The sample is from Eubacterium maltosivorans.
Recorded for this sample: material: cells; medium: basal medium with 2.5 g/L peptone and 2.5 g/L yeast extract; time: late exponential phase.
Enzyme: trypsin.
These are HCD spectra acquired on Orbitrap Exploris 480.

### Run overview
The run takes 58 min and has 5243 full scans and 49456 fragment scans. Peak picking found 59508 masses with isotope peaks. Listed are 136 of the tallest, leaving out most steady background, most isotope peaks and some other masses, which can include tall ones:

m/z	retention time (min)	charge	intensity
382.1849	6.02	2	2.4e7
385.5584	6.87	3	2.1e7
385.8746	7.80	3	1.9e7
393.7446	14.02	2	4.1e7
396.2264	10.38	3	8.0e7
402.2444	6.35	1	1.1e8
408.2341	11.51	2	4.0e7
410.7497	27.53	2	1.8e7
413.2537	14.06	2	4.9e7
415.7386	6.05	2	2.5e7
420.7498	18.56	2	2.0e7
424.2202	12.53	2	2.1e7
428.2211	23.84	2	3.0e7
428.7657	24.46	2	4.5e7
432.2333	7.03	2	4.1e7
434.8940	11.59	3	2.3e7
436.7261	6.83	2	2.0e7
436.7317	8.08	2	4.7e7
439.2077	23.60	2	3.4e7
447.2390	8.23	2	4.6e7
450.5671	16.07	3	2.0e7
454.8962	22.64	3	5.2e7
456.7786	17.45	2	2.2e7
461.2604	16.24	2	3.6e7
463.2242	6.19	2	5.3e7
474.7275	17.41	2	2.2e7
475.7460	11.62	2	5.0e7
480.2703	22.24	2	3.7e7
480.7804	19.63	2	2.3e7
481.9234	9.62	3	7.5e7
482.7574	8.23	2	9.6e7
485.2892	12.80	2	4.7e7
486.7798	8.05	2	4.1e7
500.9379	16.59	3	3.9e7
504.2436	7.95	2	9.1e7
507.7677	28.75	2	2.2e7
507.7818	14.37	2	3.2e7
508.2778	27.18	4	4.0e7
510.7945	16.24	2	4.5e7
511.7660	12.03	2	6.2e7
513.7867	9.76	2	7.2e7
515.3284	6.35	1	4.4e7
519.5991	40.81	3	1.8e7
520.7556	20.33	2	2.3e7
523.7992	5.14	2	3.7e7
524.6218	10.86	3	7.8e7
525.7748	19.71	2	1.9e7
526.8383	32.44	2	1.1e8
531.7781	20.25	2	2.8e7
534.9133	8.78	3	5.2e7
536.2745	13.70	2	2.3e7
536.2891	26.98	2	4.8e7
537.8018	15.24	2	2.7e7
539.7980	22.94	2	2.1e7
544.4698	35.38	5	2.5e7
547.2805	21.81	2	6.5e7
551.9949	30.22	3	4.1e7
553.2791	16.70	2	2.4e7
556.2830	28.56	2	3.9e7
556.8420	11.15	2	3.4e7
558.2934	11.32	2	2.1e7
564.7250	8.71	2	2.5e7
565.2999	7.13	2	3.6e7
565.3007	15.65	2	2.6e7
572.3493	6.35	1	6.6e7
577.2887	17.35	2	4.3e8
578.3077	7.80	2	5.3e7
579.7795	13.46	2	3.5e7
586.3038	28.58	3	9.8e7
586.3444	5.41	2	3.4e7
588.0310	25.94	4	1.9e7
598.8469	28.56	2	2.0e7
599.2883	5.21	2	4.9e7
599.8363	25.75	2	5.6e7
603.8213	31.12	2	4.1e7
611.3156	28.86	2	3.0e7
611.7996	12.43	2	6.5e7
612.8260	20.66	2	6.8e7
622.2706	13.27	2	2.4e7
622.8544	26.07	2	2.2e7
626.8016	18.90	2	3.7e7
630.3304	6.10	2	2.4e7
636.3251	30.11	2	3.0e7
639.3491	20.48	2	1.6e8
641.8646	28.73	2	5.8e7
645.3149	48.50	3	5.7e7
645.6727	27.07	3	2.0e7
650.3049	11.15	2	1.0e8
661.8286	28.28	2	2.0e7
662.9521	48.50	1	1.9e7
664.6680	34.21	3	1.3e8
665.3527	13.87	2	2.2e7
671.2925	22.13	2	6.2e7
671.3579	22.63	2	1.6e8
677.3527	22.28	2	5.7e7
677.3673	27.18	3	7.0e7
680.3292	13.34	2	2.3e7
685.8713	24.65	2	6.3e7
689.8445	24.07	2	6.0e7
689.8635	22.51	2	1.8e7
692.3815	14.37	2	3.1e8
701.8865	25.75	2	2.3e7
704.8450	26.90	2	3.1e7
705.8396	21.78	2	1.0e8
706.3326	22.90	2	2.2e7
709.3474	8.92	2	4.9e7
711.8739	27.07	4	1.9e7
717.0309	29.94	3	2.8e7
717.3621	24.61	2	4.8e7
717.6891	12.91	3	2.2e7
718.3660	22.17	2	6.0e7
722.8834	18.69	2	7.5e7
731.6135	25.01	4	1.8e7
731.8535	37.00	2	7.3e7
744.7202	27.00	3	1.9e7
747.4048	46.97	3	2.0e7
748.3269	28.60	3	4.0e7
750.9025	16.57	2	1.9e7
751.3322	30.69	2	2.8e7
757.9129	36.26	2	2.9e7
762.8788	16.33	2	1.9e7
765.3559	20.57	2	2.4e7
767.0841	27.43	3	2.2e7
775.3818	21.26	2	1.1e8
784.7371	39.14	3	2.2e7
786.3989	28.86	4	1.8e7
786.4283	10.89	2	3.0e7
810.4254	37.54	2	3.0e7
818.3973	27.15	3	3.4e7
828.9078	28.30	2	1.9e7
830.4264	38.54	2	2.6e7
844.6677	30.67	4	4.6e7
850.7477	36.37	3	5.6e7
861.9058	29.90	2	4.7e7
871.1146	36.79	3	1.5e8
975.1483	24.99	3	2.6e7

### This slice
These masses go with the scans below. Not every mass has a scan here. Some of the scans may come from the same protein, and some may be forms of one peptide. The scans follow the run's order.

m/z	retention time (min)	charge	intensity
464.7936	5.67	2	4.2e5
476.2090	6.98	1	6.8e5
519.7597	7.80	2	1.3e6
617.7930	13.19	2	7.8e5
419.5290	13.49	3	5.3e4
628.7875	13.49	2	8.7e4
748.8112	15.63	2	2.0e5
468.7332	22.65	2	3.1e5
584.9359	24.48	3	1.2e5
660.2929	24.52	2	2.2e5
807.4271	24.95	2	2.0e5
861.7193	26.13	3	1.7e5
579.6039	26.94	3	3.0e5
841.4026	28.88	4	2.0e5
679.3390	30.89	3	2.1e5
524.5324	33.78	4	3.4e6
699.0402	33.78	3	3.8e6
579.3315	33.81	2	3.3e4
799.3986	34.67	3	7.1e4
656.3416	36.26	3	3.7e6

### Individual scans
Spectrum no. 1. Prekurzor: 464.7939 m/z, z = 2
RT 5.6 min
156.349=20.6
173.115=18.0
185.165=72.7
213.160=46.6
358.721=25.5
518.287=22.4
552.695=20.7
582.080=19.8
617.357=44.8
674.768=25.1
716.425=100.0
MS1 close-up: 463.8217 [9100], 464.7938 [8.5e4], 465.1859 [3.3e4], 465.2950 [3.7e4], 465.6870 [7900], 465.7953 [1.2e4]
Top candidate: VLVVAKGDK [strong, 90%]
Source protein: Large ribosomal subunit protein uL1 (rplA, A0A4P9CC81)
Annotated peaks:
m/z 185.165: a(2)
m/z 213.160: b(2)
m/z 358.721: y(7) 2+
m/z 518.287: y(5)
m/z 617.357: y(6)
m/z 716.425: y(7)

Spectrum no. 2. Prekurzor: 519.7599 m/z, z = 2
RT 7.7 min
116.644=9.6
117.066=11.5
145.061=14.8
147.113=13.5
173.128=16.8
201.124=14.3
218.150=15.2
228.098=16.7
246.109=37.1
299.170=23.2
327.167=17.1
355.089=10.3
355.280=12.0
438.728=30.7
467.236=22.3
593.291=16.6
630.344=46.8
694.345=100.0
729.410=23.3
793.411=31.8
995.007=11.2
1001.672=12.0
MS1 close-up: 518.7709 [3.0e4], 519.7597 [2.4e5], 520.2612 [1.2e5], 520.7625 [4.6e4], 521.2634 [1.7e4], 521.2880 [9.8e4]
Top candidate: SGTVTM[Oxidation]DIAK [very strong, 99%]
Source protein: Large ribosomal subunit protein uL1 (rplA, A0A4P9CC81)
Annotated peaks:
m/z 117.066: a(2)
m/z 145.061: b(2)
m/z 147.113: y(1)
m/z 201.124: y(2)-NH3
m/z 218.150: y(2)
m/z 228.098: b(3)-H2O
m/z 246.109: b(3)
m/z 327.167: b(4)-H2O
m/z 438.728: y(8)-H2O 2+
m/z 467.236: y(9)-H2O 2+
m/z 593.291: y(5)
m/z 630.344: y(6)-CH4SO
m/z 694.345: y(6)
m/z 729.410: y(7)-CH4SO
m/z 793.411: y(7)

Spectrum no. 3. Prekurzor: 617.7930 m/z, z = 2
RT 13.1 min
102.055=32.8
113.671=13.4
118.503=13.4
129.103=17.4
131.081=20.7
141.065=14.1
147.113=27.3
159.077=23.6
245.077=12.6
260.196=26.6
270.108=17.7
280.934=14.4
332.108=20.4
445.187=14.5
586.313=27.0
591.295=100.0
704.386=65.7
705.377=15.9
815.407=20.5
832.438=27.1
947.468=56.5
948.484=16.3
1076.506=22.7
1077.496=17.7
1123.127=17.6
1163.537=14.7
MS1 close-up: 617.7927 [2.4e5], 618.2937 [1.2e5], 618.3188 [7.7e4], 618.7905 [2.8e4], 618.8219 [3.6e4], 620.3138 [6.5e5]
Top candidate: ASEDQISEDIK [very strong, 99%]
Source protein: Exodeoxyribonuclease III (xth, A0A4V1GMA5)
Annotated peaks:
m/z 102.055: imm. E
m/z 129.103: y(1)-H2O
m/z 131.081: a(2)
m/z 141.065: b(2)-H2O
m/z 147.113: y(1)
m/z 159.077: b(2)
m/z 245.077: int. ED
m/z 260.196: y(2)
m/z 270.108: b(3)-H2O
m/z 332.108: int. SED
m/z 591.295: y(5)
m/z 704.386: y(6)
m/z 815.407: y(7)-NH3
m/z 832.438: y(7)
m/z 947.468: y(8)
m/z 1076.506: y(9)
m/z 1163.537: y(10)

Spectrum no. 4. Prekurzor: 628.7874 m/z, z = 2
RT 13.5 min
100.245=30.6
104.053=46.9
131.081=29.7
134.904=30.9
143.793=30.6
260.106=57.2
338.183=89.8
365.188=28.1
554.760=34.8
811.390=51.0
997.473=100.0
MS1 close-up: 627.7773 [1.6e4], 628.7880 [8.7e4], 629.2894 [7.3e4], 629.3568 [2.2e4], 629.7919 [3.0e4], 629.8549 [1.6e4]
Top candidate: MQWTEKDYR [strong, 90%]
Source protein: Tetratricopeptide repeat protein (CPZ25_001075, A0A4P9C5W3)
Annotated peaks:
m/z 104.053: imm. M
m/z 260.106: b(2)
m/z 338.183: y(2)
m/z 554.760: y(8)-NH3 2+
m/z 811.390: y(6)
m/z 997.473: y(7)

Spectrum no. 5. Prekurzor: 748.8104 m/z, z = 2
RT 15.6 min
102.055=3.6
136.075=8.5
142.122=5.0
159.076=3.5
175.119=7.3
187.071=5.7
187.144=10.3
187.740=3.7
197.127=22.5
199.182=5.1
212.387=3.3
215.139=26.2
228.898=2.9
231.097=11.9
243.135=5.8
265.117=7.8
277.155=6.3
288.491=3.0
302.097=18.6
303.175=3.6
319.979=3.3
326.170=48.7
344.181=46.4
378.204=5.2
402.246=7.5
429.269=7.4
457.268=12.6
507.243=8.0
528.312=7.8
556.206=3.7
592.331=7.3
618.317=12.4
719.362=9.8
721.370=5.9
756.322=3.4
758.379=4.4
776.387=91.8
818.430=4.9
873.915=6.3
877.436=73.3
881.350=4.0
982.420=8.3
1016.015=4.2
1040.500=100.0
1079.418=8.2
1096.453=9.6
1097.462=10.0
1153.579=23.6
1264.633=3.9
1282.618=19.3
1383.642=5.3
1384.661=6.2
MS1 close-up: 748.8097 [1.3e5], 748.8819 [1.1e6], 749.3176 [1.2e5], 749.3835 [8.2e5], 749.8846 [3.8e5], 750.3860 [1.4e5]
Top candidate: DADVNTEEDDAFR [moderate, 75%]
Source protein: Uncharacterized protein (CPZ25_001485, A0A4P9C635), if the peptide is right
Annotated peaks:
m/z 102.055: imm. E
m/z 159.076: a(2)
m/z 175.119: y(1)
m/z 187.071: b(2)
m/z 302.097: b(3)
m/z 881.350: y(7)
m/z 982.420: y(8)
m/z 1079.418: y(9)-NH3
m/z 1096.453: y(9)
m/z 1097.462: y(9) M+1

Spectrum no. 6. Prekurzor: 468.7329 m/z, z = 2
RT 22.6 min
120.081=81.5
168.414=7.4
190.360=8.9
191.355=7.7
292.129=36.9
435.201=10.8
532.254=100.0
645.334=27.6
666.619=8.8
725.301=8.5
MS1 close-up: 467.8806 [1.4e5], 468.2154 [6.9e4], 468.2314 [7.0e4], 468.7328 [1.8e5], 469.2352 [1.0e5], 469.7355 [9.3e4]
Top candidate: SGFLPMER [strong, 90%]
Source protein: Exodeoxyribonuclease III (xth, A0A4V1GMA5)
Annotated peaks:
m/z 120.081: imm. F
m/z 292.129: b(3)
m/z 435.201: y(3)
m/z 532.254: y(4)
m/z 645.334: y(5)

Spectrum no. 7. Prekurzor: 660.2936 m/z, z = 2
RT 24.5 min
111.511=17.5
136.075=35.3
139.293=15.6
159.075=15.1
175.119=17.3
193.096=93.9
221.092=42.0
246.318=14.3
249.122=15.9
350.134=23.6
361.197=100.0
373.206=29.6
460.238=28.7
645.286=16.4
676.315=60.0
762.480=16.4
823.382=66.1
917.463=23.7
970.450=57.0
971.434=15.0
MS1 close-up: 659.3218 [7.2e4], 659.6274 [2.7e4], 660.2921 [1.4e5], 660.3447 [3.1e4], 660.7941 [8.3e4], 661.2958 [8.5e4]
Top candidate: GYEFFSESPEK [very strong, 99%]
Source protein: Tetratricopeptide repeat protein (CPZ25_001075, A0A4P9C5W3)
Annotated peaks:
m/z 136.075: imm. Y
m/z 193.096: a(2)
m/z 221.092: b(2)
m/z 350.134: b(3)
m/z 373.206: y(3)
m/z 460.238: y(4)
m/z 676.315: y(6)
m/z 823.382: y(7)
m/z 970.450: y(8)

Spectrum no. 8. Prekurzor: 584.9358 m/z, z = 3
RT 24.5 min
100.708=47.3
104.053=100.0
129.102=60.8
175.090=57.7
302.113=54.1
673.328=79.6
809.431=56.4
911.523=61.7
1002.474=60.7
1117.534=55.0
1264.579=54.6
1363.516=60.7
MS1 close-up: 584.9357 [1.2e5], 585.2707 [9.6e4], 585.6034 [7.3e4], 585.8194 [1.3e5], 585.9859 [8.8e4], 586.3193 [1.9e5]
Top candidate: MATANFDESIEM[Oxidation]HIK [strong, 90%]
Source protein: Large ribosomal subunit protein uL1 (rplA, A0A4P9CC81)
Annotated peaks:
m/z 104.053: imm. M
m/z 129.102: y(1)-H2O
m/z 175.090: a(2)
m/z 673.328: y(5)
m/z 1002.474: y(8)
m/z 1117.534: y(9)
m/z 1264.579: y(10)

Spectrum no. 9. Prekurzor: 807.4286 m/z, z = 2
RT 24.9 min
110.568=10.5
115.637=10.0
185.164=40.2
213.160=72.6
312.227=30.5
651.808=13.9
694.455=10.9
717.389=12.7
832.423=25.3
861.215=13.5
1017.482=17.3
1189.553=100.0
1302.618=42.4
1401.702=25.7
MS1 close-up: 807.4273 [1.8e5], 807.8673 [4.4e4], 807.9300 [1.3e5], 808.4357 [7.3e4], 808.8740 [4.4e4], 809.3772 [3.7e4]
Top candidate: LVVIGDNADINDVTR [strong, 90%]
Source protein: TrkA family potassium uptake protein (CPZ25_003500, A0A4P9C6V2)
Annotated peaks:
m/z 185.164: a(2)
m/z 213.160: b(2)
m/z 312.227: b(3)
m/z 651.808: y(12) 2+
m/z 717.389: y(6)
m/z 832.423: y(7)
m/z 1017.482: y(9)
m/z 1189.553: y(11)
m/z 1302.618: y(12)
m/z 1401.702: y(13)

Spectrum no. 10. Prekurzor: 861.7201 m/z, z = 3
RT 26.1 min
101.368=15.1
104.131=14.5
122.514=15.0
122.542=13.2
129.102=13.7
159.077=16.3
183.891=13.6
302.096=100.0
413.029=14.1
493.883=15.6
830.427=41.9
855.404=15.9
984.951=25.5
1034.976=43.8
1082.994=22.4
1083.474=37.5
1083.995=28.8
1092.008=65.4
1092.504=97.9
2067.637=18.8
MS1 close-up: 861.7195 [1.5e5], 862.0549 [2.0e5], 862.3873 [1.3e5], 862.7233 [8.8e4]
Top candidate: DADVNTEEDDAFRFGAPVGATEEK [weak, 60%]
Source protein: Uncharacterized protein (CPZ25_001485, A0A4P9C635), if the peptide is right
Annotated peaks:
m/z 129.102: y(1)-H2O
m/z 159.077: a(2)
m/z 302.096: b(3)
m/z 830.427: y(8)
m/z 855.404: y(16) 2+
m/z 1034.976: y(19) 2+
m/z 1082.994: y(20)-H2O 2+
m/z 1083.474: y(20)-NH3 2+
m/z 1092.008: y(20) 2+
m/z 1092.504: y(20) 2+ M+1

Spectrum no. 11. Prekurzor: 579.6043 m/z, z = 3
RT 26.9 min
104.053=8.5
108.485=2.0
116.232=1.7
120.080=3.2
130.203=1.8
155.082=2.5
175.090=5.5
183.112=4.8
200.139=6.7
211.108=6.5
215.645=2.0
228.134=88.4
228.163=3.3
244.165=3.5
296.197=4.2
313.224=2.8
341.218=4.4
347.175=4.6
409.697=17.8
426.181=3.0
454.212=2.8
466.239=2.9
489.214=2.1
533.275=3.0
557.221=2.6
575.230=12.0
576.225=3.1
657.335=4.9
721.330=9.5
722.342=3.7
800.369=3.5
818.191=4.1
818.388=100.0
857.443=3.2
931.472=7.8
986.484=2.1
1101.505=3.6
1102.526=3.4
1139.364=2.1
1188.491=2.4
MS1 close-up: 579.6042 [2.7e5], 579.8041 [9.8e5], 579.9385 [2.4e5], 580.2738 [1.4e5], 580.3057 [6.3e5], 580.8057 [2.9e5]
Top candidate: MATANFDESIEMHIK [strong, 90%]
Source protein: Large ribosomal subunit protein uL1 (rplA, A0A4P9CC81)
Annotated peaks:
m/z 104.053: imm. M
m/z 120.080: imm. F
m/z 175.090: a(2)
m/z 489.214: b(5)
m/z 657.335: y(5)
m/z 857.443: y(7)
m/z 986.484: y(8)
m/z 1101.505: y(9)

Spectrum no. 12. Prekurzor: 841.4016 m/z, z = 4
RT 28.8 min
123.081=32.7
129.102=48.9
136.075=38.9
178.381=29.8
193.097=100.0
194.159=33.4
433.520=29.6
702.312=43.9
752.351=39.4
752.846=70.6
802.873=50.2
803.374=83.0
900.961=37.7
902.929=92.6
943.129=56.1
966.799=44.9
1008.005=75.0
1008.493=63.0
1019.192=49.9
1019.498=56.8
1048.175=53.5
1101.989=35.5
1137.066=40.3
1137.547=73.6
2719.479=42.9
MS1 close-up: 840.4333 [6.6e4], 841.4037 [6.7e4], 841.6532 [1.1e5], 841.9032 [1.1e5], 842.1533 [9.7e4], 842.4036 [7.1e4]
Top candidate: GYSGTAVYYKEEPLSITTGLSDDRFNHEGR [weak, 60%]
Source protein: Exodeoxyribonuclease III (xth, A0A4V1GMA5), if the peptide is right
Annotated peaks:
m/z 136.075: imm. Y
m/z 193.097: a(2)
m/z 752.351: y(13) 2+
m/z 752.846: y(13) 2+ M+1
m/z 802.873: y(14) 2+
m/z 803.374: y(14) 2+ M+1
m/z 902.929: y(16) 2+
m/z 1008.005: y(18) 2+
m/z 1048.175: y(28) 3+

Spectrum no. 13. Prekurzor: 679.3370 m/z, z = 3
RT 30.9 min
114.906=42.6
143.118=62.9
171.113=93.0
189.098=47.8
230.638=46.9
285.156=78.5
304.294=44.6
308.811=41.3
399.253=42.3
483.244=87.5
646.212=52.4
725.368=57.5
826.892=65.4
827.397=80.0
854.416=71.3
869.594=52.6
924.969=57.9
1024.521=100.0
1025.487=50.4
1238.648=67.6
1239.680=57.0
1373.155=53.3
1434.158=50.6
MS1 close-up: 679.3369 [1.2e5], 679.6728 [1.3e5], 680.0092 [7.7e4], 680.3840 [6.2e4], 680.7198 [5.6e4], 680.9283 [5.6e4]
Top candidate: VANVDEGIDVAVELEHGNR [strong, 90%]
Source protein: Aldehyde dehydrogenase EutE (CPZ25_010665, A0A4P9CFU1)
Annotated peaks:
m/z 143.118: a(2)
m/z 171.113: b(2)
m/z 285.156: b(3)
m/z 483.244: y(4)
m/z 725.368: y(6)
m/z 826.892: y(15) 2+
m/z 827.397: y(15) 2+ M+1
m/z 854.416: y(7)
m/z 1024.521: y(9)

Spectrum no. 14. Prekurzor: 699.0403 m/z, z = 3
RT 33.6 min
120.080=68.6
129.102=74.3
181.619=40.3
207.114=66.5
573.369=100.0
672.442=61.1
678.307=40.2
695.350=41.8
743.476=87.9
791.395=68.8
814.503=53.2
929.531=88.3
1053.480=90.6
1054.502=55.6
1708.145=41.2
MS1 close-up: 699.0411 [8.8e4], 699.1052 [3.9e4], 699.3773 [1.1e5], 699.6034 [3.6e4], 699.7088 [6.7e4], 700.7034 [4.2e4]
Top candidate: SFDKAELFDLDAAVAQVKK [strong, 90%]
Source protein: Large ribosomal subunit protein uL1 (rplA, A0A4P9CC81)
Annotated peaks:
m/z 120.080: imm. F
m/z 129.102: y(1)-H2O
m/z 207.114: a(2)
m/z 573.369: y(5)
m/z 672.442: y(6)
m/z 678.307: b(6)
m/z 743.476: y(7)
m/z 791.395: b(7)
m/z 814.503: y(8)
m/z 929.531: y(9)
m/z 1053.480: b(9)

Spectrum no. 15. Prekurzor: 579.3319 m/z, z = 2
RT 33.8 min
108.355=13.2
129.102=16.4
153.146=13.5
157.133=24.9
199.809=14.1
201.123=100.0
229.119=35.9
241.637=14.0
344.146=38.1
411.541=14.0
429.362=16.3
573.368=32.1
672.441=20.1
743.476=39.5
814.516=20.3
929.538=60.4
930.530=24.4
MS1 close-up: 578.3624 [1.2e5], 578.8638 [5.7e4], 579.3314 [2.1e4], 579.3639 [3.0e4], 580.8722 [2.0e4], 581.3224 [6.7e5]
Relative to scan 14, the neutral mass is about 937.45 Da lighter. Recurring here: that scan's y(5), y(6), y(7), y(8) and y(9).
Top candidate: DLDAAVAQVKK [very strong, 99%]
Source protein: Large ribosomal subunit protein uL1 (rplA, A0A4P9CC81)
Annotated peaks:
m/z 129.102: y(1)-H2O
m/z 201.123: a(2)
m/z 229.119: b(2)
m/z 344.146: b(3)
m/z 573.368: y(5)
m/z 672.441: y(6)
m/z 743.476: y(7)
m/z 814.516: y(8)
m/z 929.538: y(9)

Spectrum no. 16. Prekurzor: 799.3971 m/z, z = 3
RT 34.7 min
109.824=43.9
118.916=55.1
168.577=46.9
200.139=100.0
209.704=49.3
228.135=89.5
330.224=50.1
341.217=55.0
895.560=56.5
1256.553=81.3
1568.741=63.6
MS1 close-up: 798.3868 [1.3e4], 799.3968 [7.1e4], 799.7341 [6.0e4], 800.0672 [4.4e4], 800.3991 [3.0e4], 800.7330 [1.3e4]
Top candidate: NLIVTCANPTIEAANEMMVHPK [weak, 60%]
Source protein: Aldehyde dehydrogenase EutE (CPZ25_010665, A0A4P9CFU1), if the peptide is right
Annotated peaks:
m/z 200.139: a(2)
m/z 228.135: b(2)
m/z 341.217: b(3)
m/z 1256.553: y(11)

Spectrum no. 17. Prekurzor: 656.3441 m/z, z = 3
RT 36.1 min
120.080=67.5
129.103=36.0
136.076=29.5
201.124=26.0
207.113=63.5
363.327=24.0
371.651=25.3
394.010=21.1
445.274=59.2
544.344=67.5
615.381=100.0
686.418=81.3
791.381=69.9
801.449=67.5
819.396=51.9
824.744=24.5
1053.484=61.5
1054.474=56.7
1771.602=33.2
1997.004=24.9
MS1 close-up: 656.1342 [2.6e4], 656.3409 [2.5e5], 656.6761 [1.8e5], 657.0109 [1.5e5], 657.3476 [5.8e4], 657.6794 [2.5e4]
Compared with scan 14, this peptide measures about 128.09 Da lighter. Shared peaks include that scan's b(9). Moved by the same mass: scan 14's y(5) to 445.274 (y(4) here), y(6) to 544.344 (y(5) here), y(7) to 615.381 (y(6) here), y(8) to 686.418 (y(7) here), y(9) to 801.449 (y(8) here).
Top candidate: SFDKAELFDLDAAVAQVK [strong, 90%]
Source protein: Large ribosomal subunit protein uL1 (rplA, A0A4P9CC81)
Annotated peaks:
m/z 120.080: imm. F
m/z 129.103: y(1)-H2O
m/z 207.113: a(2)
m/z 445.274: y(4)
m/z 544.344: y(5)
m/z 615.381: y(6)
m/z 686.418: y(7)
m/z 801.449: y(8)
m/z 1053.484: b(9)

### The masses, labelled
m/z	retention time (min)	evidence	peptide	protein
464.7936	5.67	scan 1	VLVVAKGDK	rplA
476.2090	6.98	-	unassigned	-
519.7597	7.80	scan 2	SGTVTM[Oxidation]DIAK	rplA
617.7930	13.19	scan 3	ASEDQISEDIK	xth
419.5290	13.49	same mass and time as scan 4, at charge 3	MQWTEKDYR	Tetratricopeptide repeat protein (A0A4P9C5W3)
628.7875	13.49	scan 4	MQWTEKDYR	Tetratricopeptide repeat protein (A0A4P9C5W3)
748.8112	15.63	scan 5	DADVNTEEDDAFR (uncertain)	Uncharacterized protein (A0A4P9C635), if the peptide is right
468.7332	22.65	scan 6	SGFLPMER	xth
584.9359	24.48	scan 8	MATANFDESIEM[Oxidation]HIK	rplA
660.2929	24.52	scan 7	GYEFFSESPEK	Tetratricopeptide repeat protein (A0A4P9C5W3)
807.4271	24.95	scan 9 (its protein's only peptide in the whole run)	LVVIGDNADINDVTR	TrkA family potassium uptake protein (A0A4P9C6V2) (rests on one peptide)
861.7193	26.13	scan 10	DADVNTEEDDAFRFGAPVGATEEK (uncertain)	Uncharacterized protein (A0A4P9C635), if the peptide is right
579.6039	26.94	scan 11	MATANFDESIEMHIK	rplA
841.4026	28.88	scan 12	GYSGTAVYYKEEPLSITTGLSDDRFNHEGR (uncertain)	xth, if the peptide is right
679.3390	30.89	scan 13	VANVDEGIDVAVELEHGNR	Aldehyde dehydrogenase EutE (A0A4P9CFU1)
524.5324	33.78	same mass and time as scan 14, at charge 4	SFDKAELFDLDAAVAQVKK	rplA
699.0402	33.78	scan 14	SFDKAELFDLDAAVAQVKK	rplA
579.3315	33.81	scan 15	DLDAAVAQVKK	rplA
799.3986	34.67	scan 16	NLIVTCANPTIEAANEMMVHPK (uncertain)	Aldehyde dehydrogenase EutE (A0A4P9CFU1), if the peptide is right
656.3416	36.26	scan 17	SFDKAELFDLDAAVAQVK	rplA

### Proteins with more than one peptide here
- Scans 1, 2, 8, 11, 14, 15 and 17: 6 peptides of Large ribosomal subunit protein uL1 (rplA, A0A4P9CC81). These scans cover residues 13-46, 74-82 and 142-151 of its 229 residues.
- Scans 3 and 6: 2 peptides of Exodeoxyribonuclease III (xth, A0A4V1GMA5). These scans cover residues 38-48 and 168-175 of its 254 residues. Scan 12 may belong here too.
- Scans 4 and 7: 2 peptides of Tetratricopeptide repeat protein (CPZ25_001075, A0A4P9C5W3). These scans cover residues 1-9 and 18-28 of its 230 residues.